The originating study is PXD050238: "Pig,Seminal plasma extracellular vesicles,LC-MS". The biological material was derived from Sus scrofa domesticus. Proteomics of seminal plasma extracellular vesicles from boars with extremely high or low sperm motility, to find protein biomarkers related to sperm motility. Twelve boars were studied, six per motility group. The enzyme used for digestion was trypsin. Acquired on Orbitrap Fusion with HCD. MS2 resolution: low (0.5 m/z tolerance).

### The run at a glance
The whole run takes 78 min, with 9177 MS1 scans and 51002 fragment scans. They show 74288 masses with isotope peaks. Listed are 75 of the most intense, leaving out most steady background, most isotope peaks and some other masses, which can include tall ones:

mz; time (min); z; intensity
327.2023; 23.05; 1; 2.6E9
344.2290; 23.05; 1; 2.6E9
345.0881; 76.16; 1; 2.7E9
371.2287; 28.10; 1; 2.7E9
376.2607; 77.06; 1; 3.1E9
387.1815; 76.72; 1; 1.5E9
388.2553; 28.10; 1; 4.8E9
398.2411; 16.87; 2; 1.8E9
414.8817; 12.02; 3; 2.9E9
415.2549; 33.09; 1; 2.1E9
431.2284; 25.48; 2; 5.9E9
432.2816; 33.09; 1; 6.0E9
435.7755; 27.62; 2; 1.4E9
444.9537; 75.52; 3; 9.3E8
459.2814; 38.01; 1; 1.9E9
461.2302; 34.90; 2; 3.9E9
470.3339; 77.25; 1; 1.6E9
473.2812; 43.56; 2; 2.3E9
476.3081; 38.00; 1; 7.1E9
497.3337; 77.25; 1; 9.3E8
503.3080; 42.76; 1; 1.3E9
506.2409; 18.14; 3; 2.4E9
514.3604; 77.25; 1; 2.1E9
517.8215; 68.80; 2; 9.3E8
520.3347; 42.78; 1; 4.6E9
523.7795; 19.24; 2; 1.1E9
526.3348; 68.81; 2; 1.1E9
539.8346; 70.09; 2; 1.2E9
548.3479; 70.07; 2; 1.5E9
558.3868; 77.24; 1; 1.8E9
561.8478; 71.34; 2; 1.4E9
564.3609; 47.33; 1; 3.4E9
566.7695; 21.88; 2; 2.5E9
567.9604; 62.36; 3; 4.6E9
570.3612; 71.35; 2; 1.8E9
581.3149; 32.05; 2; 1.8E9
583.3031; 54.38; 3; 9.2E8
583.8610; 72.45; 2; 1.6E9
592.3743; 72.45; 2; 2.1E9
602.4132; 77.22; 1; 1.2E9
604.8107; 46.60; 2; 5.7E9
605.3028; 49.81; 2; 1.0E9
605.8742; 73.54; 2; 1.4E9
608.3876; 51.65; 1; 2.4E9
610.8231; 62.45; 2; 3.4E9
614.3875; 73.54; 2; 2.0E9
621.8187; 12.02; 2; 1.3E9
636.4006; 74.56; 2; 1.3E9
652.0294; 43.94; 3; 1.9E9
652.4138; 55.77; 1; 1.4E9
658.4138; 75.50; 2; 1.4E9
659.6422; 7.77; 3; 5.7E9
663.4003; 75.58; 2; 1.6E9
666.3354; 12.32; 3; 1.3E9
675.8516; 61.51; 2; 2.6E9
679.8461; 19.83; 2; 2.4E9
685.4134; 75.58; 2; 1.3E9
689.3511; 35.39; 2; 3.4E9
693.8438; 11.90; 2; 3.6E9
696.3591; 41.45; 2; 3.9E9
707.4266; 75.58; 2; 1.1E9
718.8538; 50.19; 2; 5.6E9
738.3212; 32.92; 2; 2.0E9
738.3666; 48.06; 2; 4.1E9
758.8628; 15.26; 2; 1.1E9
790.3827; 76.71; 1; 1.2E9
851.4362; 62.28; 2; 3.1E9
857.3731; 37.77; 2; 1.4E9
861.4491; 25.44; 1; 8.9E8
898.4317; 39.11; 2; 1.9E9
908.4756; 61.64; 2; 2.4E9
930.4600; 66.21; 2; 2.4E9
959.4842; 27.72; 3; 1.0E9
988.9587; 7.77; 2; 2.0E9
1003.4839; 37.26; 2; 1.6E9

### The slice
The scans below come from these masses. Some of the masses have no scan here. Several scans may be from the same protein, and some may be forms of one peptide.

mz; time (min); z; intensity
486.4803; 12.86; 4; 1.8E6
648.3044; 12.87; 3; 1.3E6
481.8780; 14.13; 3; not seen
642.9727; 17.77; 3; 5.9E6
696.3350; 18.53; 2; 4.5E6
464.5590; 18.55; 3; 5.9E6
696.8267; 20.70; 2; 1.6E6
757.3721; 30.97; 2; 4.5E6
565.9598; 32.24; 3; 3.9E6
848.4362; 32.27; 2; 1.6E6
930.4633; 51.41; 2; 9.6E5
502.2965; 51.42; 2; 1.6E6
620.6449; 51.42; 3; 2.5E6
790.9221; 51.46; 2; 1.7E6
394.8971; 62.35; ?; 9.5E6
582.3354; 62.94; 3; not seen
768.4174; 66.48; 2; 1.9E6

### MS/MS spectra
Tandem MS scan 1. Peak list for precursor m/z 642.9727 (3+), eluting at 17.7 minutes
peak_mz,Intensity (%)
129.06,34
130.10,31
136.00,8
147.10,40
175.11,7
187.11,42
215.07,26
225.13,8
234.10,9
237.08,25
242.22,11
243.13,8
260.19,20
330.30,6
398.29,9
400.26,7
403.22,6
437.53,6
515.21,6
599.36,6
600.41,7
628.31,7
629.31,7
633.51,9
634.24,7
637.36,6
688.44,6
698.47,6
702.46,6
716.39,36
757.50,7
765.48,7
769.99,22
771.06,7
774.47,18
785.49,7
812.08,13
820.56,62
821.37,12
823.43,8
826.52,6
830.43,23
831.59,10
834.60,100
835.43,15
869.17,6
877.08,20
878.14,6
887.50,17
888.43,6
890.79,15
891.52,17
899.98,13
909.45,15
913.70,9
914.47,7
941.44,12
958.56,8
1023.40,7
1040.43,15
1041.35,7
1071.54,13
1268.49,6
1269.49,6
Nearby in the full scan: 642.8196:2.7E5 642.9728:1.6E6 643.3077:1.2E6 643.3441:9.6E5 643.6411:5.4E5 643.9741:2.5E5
Assigned peaks:
mz,ion
147.10,y1 +K
260.19,y2 +L
330.30,y5^2+ +RNE
887.50,y7 +ID
913.70,y15^2+
909.45,b8
1040.43,b9 +M
1268.49,b11 +ID
769.99,b13^2+ +RN
834.60,b14^2+ +E
890.79,b15^2+ +L
129.06,y1-18
242.22,y2-18
634.24,b5-17
1023.40,b9-17
237.08,a2
774.47,y6 or y13^2+
136.00,imm Y
888.43,y7 M+1
1041.35,b9 M+1
1269.49,b11 M+1
Best candidate: TYDRDNSGMIDRNELK (confident, 99%)

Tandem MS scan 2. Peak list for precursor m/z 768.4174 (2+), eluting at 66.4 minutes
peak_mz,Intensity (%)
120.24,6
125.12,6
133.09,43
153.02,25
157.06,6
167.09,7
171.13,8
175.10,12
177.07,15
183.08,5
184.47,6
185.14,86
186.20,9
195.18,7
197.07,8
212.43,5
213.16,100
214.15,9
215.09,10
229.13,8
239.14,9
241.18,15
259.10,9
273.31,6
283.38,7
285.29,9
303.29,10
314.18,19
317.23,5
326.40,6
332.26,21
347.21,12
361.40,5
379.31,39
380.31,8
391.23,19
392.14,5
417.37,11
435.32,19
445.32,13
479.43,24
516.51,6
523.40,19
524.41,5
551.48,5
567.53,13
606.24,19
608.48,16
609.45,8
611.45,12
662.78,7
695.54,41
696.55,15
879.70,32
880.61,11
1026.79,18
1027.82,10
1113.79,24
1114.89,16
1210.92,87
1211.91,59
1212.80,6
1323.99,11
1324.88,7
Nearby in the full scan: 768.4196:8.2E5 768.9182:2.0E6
Assigned peaks:
mz,ion
175.10,y1 +R
379.31,y3 +GF
551.48,y5 +GD
608.48,y6 +G
695.54,y7 +S
879.70,y9 +LA
1026.79,y10 +F
1113.79,y11 +S
1210.92,y12 +P
606.24,y12^2+
1323.99,y13 +L
662.78,y13^2+
213.16,b2 +VI
326.40,b3 +L
361.40,y3-18
195.18,b2-18
185.14,a2
120.24,imm F
380.31,y3 M+1
609.45,y6 M+1
696.55,y7 M+1
880.61,y9 M+1
1027.82,y10 M+1
1114.89,y11 M+1
1211.91,y12 M+1
1324.88,y13 M+1
Best candidate: VILPSFLASGGDGFR (confident, 99%)

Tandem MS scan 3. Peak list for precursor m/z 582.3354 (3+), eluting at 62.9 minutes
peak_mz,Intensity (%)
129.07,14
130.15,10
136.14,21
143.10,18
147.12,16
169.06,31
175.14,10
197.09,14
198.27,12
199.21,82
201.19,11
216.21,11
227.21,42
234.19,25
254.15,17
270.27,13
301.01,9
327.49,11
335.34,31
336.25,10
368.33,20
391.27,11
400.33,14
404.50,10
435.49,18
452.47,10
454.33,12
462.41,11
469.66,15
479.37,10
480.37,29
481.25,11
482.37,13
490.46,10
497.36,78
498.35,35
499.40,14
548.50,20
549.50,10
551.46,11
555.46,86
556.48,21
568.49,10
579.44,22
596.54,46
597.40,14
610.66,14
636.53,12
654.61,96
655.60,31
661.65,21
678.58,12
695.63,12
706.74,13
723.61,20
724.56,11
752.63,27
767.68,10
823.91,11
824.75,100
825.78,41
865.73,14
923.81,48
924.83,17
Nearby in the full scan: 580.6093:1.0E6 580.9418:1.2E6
Assigned peaks:
mz,ion
147.12,y1 +K
234.19,y2 +S
335.34,y3 +T
555.46,y5 +GY
654.61,y6 +V
767.68,y7 +I
824.75,y8 +G
923.81,y9 +V
227.21,b2 +IL
723.61,b7
636.53,y6-18
199.21,a2
452.47,b9-18^2+ or a5
462.41,y9^2+ or b5-18
480.37,b5 or y4-18
136.14,imm Y
556.48,y5 M+1
655.60,y6 M+1
724.56,b7 M+1
825.78,y8 M+1
924.83,y9 M+1
Best candidate: ILPVGNEVVGIVGYTSK (confident, 99%)

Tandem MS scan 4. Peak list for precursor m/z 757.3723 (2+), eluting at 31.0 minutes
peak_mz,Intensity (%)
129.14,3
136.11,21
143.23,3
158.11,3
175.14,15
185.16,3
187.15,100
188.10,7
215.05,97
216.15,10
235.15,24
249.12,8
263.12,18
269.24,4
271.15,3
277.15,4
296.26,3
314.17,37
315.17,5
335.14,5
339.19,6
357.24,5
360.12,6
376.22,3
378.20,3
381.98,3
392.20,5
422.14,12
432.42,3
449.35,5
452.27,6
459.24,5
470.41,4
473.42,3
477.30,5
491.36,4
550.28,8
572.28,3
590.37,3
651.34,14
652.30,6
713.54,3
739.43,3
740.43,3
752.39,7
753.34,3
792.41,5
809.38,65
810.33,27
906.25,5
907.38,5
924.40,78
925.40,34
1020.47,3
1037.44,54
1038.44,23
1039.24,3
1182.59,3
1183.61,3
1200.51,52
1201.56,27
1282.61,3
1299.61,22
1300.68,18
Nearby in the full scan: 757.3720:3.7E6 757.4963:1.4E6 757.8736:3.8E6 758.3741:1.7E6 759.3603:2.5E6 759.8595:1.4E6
Assigned peaks:
mz,ion
175.14,y1 +R
335.14,y2 +C[Carbamidomethyl]
422.14,y3 +S
550.28,y4 +Q
651.34,y5 +T
752.39,y6 +T
809.38,y7 +G
924.40,y8 +D
1037.44,y9 +L
1200.51,y10 +Y
1299.61,y11 +V
215.05,b2 +TI
314.17,b3 +V
477.30,b4 +Y
590.37,b5 +L
158.11,y1-17
792.41,y7-17
907.38,y8-17
1020.47,y9-17
1182.59,y10-18
1183.61,y10-17
1282.61,y11-17
296.26,b3-18
459.24,b4-18
572.28,b5-18
187.15,a2
449.35,a4
136.11,imm Y
652.30,y5 M+1
753.34,y6 M+1
810.33,y7 M+1
925.40,y8 M+1
1038.44,y9 M+1
1201.56,y10 M+1
1300.68,y11 M+1
Best candidate: TIVYLDGTTQSC[Carbamidomethyl]R (confident, 99%)

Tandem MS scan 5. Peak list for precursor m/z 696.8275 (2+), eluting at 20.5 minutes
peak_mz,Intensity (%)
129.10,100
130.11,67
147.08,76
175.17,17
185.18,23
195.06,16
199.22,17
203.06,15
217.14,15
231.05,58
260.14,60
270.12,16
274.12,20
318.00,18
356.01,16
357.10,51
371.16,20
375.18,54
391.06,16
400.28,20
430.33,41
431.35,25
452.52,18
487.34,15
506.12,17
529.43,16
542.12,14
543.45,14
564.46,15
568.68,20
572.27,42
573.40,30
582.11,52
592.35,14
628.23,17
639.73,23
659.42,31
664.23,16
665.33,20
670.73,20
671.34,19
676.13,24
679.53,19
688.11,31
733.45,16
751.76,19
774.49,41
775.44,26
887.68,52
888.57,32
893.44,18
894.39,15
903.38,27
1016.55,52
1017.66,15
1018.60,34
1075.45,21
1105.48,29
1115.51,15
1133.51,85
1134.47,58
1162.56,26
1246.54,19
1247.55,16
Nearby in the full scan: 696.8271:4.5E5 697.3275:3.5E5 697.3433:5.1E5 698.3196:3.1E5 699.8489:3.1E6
Relative to scan 1, the neutral mass is about 534.26 Da lighter. Shared peaks include that scan's y1, y2 and y7. Shifted by that mass: that scan's b8 to 375.18 (b4 here), b9 to 506.12 (b5 here).
Assigned peaks:
mz,ion
147.08,y1 +K
260.14,y2 +L
659.42,y5 +RNE
774.49,y6 +D
887.68,y7 +I
1018.60,y8 +M
1075.45,y9 +G
1162.56,y10 +S
582.11,y10^2+
231.05,b2 +DN[Deamidated]
318.00,b3 +S
375.18,b4 +G
506.12,b5 +M
1133.51,b10
1246.54,b11 +L
129.10,y1-18
357.10,b4-18
1115.51,b10-18
203.06,a2
1105.48,a10
688.11,prec-18^2+
775.44,y6 M+1
888.57,y7 M+1
1134.47,b10 M+1
1247.55,b11 M+1
Best candidate: DN[Deamidated]SGMIDRNELK (confident, 99%)

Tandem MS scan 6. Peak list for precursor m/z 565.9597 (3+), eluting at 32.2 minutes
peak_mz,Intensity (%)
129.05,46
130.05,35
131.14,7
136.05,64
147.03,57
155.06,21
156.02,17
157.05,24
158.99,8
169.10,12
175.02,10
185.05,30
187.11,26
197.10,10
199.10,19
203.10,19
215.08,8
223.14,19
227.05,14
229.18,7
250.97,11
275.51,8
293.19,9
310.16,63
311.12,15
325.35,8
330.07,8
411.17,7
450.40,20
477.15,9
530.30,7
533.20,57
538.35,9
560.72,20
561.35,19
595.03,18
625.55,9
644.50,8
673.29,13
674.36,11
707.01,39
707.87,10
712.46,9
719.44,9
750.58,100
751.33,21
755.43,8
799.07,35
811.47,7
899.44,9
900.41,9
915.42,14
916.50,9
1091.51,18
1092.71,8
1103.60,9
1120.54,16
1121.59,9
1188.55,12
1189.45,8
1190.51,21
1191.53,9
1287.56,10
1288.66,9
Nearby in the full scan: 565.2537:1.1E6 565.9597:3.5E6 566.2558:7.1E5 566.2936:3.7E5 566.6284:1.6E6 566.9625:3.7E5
Assigned peaks:
mz,ion
147.03,y1 +K
310.16,y2 +Y
538.35,y4 +EV
1120.54,y9
560.72,y9^2+
625.55,y10^2+ +E
707.01,y11^2+ +Y
750.58,y12^2+ +S
799.07,y13^2+ +P
533.20,y13^3+
197.10,b2 +VP
673.29,b6
1287.56,b11
644.50,b11^2+
129.05,y1-18
293.19,y2-17
169.10,a2
136.05,imm Y
1121.59,y9 M+1
1288.66,b11 M+1
Best candidate: VPSYEPLRTDEVYK (confident, 99%)

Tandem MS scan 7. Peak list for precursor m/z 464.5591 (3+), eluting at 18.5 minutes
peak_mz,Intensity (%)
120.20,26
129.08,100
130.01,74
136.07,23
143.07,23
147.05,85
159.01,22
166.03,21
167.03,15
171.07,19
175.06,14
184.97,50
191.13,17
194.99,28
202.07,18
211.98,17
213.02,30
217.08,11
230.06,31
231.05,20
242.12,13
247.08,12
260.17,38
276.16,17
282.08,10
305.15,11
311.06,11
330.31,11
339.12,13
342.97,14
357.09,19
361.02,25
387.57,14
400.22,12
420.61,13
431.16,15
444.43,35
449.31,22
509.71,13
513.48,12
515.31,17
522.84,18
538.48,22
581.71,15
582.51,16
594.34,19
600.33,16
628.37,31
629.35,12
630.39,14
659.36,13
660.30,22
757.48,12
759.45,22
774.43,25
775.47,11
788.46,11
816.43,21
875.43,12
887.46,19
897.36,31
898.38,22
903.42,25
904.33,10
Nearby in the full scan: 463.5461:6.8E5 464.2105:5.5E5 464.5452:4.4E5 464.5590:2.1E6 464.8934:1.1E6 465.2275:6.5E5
Against scan 5, this peptide measures about 0.98 Da lighter. The peaks in common include scan 5's y1, y2, y5, y6, y7 and y10^2+.
Assigned peaks:
mz,ion
147.05,y1 +K
260.17,y2 +L
659.36,y5 +RNE
330.31,y5^2+
774.43,y6 +D
887.46,y7 +I
444.43,y7^2+
509.71,y8^2+ +M
538.48,y9^2+ +G
581.71,y10^2+ +S
230.06,b2 +DN
129.08,y1-18
242.12,y2-18
211.98,b2-18
213.02,b2-17
357.09,b4-17
202.07,a2
775.47,y6 M+1
Best candidate: DNSGMIDRNELK (confident, 99%)

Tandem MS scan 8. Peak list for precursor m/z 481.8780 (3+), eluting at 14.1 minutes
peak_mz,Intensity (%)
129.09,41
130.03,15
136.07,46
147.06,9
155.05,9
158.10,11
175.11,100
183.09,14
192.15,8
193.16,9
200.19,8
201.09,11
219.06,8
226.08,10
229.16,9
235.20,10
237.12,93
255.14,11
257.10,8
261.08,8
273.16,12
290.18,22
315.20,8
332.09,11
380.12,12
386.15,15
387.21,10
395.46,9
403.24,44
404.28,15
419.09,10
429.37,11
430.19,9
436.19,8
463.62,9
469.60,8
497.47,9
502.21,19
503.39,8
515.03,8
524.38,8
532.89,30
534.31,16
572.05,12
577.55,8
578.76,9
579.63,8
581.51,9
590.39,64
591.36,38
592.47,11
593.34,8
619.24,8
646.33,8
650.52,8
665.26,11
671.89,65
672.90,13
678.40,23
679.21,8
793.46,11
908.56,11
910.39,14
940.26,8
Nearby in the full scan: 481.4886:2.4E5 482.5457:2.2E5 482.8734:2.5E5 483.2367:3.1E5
Assigned peaks:
mz,ion
175.11,y1 +R
290.18,y2 +D
403.24,y3 +I
534.31,y4 +M
591.36,y5 +G
678.40,y6 +S
793.46,y7 +N[Deamidated]
532.89,y9^2+ +RD
590.39,y10^2+ +D
671.89,y11^2+ +Y
380.12,b3 +TYD
910.39,b8
158.10,y1-17
273.16,y2-17
237.12,a2
136.07,imm Y
404.28,y3 M+1
592.47,y5 M+1
679.21,y6 M+1
Best candidate: TYDRDN[Deamidated]SGMIDR (confident, 98%)

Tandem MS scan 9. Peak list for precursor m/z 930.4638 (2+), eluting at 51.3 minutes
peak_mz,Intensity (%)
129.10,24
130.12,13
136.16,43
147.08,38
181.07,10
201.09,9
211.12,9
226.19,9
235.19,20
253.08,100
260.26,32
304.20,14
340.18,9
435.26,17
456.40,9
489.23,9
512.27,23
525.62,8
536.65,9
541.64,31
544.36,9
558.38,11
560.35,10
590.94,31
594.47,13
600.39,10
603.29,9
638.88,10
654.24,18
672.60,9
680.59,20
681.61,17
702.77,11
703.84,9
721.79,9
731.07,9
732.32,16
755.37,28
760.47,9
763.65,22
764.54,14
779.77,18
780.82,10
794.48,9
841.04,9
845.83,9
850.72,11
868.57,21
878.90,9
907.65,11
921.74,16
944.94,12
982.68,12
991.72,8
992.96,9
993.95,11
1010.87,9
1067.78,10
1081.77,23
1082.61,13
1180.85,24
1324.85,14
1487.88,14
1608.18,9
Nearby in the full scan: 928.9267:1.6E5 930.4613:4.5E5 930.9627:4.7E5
Assigned peaks:
mz,ion
147.08,y1 +K
260.26,y2 +L
536.65,y4 +YI
680.59,y6 +SG
779.77,y7 +V
878.90,y8 +V
992.96,y9 +N
1608.18,y15
253.08,b2 +HD
340.18,b3 +S
512.27,b5 +GD
755.37,b7 +QD
868.57,b8 +I
982.68,b9 +N
1081.77,b10 +V
541.64,b10^2+
1180.85,b11 +V
590.94,b11^2+
1324.85,b13 +SG
1487.88,b14 +Y
235.19,b2-18
921.74,prec-18^2+
136.16,imm Y
780.82,y7 M+1
1082.61,b10 M+1
Best candidate: HDSGDQDINVVSGYILK (confident, 99%)

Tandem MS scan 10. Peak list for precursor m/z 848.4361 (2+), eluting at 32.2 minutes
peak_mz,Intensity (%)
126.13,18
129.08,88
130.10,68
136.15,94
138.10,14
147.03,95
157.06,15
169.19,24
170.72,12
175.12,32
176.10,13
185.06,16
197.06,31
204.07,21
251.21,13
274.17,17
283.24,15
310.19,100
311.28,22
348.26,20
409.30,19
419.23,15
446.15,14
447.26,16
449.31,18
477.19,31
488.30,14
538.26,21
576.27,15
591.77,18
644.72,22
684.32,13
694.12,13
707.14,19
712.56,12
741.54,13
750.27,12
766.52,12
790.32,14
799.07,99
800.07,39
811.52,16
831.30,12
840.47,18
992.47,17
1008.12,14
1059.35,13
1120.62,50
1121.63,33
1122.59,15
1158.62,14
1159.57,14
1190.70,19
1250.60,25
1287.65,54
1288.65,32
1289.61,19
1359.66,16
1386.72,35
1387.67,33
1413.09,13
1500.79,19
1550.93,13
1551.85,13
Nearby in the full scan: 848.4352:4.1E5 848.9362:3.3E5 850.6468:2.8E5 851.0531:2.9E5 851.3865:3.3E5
The same neutral mass as scan 6, in a different charge state and at about the same time. Recurring here: scan 6's b2, b11, y1, y2, y4, y9, y11^2+ and y13^2+.
Assigned peaks:
mz,ion
147.03,y1 +K
310.19,y2 +Y
409.30,y3 +V
538.26,y4 +E
1120.62,y9
707.14,y11^2+ +YE
799.07,y13^2+ +PS
197.06,b2 +VP
447.26,b4 +SY
576.27,b5 +E
1158.62,b10
1287.65,b11 +E
1386.72,b12 +V
129.08,y1-18
741.54,y12-18^2+
169.19,a2
419.23,a4
136.15,imm Y
1121.63,y9 M+1
1288.65,b11 M+1
1387.67,b12 M+1
Best candidate: VPSYEPLRTDEVYK (confident, 99%)

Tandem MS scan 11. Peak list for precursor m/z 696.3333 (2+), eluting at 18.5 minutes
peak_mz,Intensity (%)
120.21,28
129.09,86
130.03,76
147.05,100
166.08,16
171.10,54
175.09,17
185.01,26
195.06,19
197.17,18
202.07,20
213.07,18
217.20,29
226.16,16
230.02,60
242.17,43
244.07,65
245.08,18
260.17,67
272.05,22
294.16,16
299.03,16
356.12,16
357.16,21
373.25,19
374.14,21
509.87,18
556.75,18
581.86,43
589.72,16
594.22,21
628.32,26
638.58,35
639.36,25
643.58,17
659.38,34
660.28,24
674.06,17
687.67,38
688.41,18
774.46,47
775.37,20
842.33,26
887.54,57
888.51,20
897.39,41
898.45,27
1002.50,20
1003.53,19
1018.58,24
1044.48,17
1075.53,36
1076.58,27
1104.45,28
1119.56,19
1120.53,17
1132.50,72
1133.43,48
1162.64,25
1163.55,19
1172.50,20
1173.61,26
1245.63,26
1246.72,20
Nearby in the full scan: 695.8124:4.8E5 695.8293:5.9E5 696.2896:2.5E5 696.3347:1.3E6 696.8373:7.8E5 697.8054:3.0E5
The same neutral mass as scan 7, at another charge and at about the same time. The peaks in common include scan 7's b2, y1, y2, y5, y6, y7, y8^2+ and y10^2+.
Assigned peaks:
mz,ion
147.05,y1 +K
260.17,y2 +L
659.38,y5 +RNE
774.46,y6 +D
887.54,y7 +I
1018.58,y8 +M
509.87,y8^2+
1075.53,y9 +G
1162.64,y10 +S
581.86,y10^2+
230.02,b2 +DN
374.14,b4 +SG
1132.50,b10
1245.63,b11 +L
129.09,y1-18
242.17,y2-18
213.07,b2-17
299.03,b3-18
356.12,b4-18
357.16,b4-17
202.07,a2
1104.45,a10
687.67,prec-18^2+
775.37,y6 M+1
888.51,y7 M+1
1076.58,y9 M+1
1133.43,b10 M+1
1163.55,y10 M+1
1246.72,b11 M+1
Best candidate: DNSGMIDRNELK (confident, 99%)

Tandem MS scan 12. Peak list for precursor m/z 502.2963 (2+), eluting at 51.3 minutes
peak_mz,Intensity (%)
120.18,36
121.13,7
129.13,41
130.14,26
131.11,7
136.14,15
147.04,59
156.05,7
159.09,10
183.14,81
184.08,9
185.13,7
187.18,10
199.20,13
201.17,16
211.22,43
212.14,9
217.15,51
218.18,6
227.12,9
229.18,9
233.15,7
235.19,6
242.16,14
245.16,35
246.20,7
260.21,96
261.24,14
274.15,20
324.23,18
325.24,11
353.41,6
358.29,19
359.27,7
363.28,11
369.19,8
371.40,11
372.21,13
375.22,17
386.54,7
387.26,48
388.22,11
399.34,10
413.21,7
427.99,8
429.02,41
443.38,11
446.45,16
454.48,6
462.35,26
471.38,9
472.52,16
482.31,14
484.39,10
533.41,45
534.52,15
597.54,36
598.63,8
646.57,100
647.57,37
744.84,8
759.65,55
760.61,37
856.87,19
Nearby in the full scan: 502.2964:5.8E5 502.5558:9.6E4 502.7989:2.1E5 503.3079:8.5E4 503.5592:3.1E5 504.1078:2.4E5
Assigned peaks:
mz,ion
147.04,y1 +K
260.21,y2 +I
375.22,y3 +N[Deamidated]
446.45,y4 +A
533.41,y5 +S
646.57,y6 +L
759.65,y7 +I
429.02,y8^2+ +P
245.16,b2 +FP
358.29,b3 +I
471.38,b4 +L
129.13,y1-18
227.12,b2-18
217.15,a2
534.52,y5 M+1
647.57,y6 M+1
Best candidate: FPILSAN[Deamidated]IK (confident, 99%)

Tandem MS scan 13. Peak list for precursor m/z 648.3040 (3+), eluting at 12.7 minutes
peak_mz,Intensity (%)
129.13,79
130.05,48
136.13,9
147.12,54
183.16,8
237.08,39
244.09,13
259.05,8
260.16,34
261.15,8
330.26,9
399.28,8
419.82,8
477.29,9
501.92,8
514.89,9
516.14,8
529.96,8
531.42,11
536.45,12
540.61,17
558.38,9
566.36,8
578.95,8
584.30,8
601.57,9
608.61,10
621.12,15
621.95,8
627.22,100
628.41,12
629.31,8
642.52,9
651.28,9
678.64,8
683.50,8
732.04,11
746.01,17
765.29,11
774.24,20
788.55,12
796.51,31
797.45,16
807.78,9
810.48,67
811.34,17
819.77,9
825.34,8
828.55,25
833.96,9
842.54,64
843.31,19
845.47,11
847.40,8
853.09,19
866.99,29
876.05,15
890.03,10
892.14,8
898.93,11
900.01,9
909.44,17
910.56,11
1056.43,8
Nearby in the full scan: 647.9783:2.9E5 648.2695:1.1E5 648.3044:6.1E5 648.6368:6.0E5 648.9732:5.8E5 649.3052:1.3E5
Relative to scan 1, the neutral mass is about 15.99 Da heavier. The peaks in common include that scan's b8, y1, y2 and y5^2+. Moved by the same mass, divided by the ion's charge: that scan's b9 to 1056.43, b14^2+ to 842.54, b15^2+ to 898.93.
Assigned peaks:
mz,ion
147.12,y1 +K
260.16,y2 +L
330.26,y5^2+ +RNE
774.24,y6 +D
651.28,b5
765.29,b6 +N
909.44,b8 +SG
1056.43,b9 +M[Oxidation]
842.54,b14^2+
898.93,b15^2+ +L
129.13,y1-18
890.03,b15-18^2+
237.08,a2
136.13,imm Y
910.56,b8 M+1
Best candidate: TYDRDNSGM[Oxidation]IDRNELK (confident, 99%)

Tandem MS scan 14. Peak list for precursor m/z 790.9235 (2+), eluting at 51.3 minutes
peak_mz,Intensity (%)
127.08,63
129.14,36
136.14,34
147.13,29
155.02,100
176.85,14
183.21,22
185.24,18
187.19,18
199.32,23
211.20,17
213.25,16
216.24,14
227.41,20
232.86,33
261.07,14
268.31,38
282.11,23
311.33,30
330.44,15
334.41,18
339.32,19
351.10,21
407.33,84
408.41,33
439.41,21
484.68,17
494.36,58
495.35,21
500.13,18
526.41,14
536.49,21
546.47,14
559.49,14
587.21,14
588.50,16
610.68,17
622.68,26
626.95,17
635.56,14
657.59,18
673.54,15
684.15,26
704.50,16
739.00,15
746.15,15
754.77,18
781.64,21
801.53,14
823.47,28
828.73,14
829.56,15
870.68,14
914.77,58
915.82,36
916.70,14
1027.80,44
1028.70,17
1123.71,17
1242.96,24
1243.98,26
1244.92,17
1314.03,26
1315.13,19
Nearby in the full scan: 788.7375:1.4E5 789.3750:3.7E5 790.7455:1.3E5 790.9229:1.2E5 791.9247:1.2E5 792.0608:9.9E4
Assigned peaks:
mz,ion
147.13,y1 +K
407.33,y3 +PY
494.36,y4 +S
914.77,y8
1027.80,y9 +I
1242.96,y11 +SQ
1314.03,y12 +A
155.02,b2 +GP
268.31,b3 +L
339.32,b4 +A
129.14,y1-18
536.49,b6-18
127.08,a2
311.33,a4
526.41,a6
657.59,y5 or y12^2+
136.14,imm Y
495.35,y4 M+1
915.82,y8 M+1
1028.70,y9 M+1
1315.13,y12 M+1
Best candidate: GPLASQISGLYSPYK (confident, 99%)

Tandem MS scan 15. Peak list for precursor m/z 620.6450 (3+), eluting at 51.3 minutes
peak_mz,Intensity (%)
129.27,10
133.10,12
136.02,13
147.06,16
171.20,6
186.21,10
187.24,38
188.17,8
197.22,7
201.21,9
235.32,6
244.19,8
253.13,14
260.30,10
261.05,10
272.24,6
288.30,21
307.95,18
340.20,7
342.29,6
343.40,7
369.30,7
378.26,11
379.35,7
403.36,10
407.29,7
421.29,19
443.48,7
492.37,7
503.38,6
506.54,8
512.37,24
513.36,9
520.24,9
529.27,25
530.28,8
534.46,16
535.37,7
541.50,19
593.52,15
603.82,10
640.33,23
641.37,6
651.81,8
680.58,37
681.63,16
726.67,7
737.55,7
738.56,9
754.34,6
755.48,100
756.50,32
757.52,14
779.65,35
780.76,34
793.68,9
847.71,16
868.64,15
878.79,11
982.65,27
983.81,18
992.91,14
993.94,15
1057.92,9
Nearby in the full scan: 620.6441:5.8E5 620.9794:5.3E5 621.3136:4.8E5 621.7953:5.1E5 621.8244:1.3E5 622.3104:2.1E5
The same neutral mass as scan 9, in a different charge state and at about the same time. The peaks in common include scan 9's b9, b10^2+, y1, y2, y6, y7, y8 and y9.
Assigned peaks:
mz,ion
147.06,y1 +K
260.30,y2 +L
187.24,y3^2+ +I
593.52,y5 +GY
680.58,y6 +S
779.65,y7 +V
878.79,y8 +V
992.91,y9 +N
253.13,b2 +HD
340.20,b3 +S
512.37,b5 +GD
640.33,b6 +Q
755.48,b7 +D
378.26,b7^2+
868.64,b8 +I
982.65,b9 +N
541.50,b10^2+ +V
129.27,y1-18
235.32,b2-18
737.55,b7-18
136.02,imm Y
513.36,b5 M+1
641.37,b6 M+1
681.63,y6 M+1
756.50,b7 M+1
983.81,b9 M+1
Best candidate: HDSGDQDINVVSGYILK (confident, 99%)

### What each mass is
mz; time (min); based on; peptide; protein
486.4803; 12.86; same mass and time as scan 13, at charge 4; TYDRDNSGM[Oxidation]IDRNELK; PDCD6
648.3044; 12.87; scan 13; TYDRDNSGM[Oxidation]IDRNELK; PDCD6
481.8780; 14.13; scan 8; TYDRDN[Deamidated]SGMIDR; PDCD6
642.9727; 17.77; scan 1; TYDRDNSGMIDRNELK; PDCD6
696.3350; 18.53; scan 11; DNSGMIDRNELK; PDCD6
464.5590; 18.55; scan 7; DNSGMIDRNELK; PDCD6
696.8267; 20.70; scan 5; DN[Deamidated]SGMIDRNELK; PDCD6
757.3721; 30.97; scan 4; TIVYLDGTTQSC[Carbamidomethyl]R; NT5E
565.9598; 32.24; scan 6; VPSYEPLRTDEVYK; NT5E
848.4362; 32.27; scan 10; VPSYEPLRTDEVYK; NT5E
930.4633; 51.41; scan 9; HDSGDQDINVVSGYILK; NT5E
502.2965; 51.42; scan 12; FPILSAN[Deamidated]IK; NT5E
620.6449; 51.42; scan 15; HDSGDQDINVVSGYILK; NT5E
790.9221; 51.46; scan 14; GPLASQISGLYSPYK; NT5E
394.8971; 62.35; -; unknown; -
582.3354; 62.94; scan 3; ILPVGNEVVGIVGYTSK; NT5E
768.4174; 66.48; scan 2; VILPSFLASGGDGFR; NT5E

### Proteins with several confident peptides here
- Scans 1, 5, 7, 8, 11 and 13: 3 peptides of Programmed cell death protein 6 (PDCD6, A0A8D1IS48). These scans cover residues 239-254 of its 329 residues.
- Scans 2, 3, 4, 6, 9, 10, 12, 14 and 15: 7 peptides of 5'-nucleotidase (NT5E, A0A8D0X3A8). These scans cover residues 137-145, 148-179, 342-354, 481-509 and 518-534 of its 574 residues.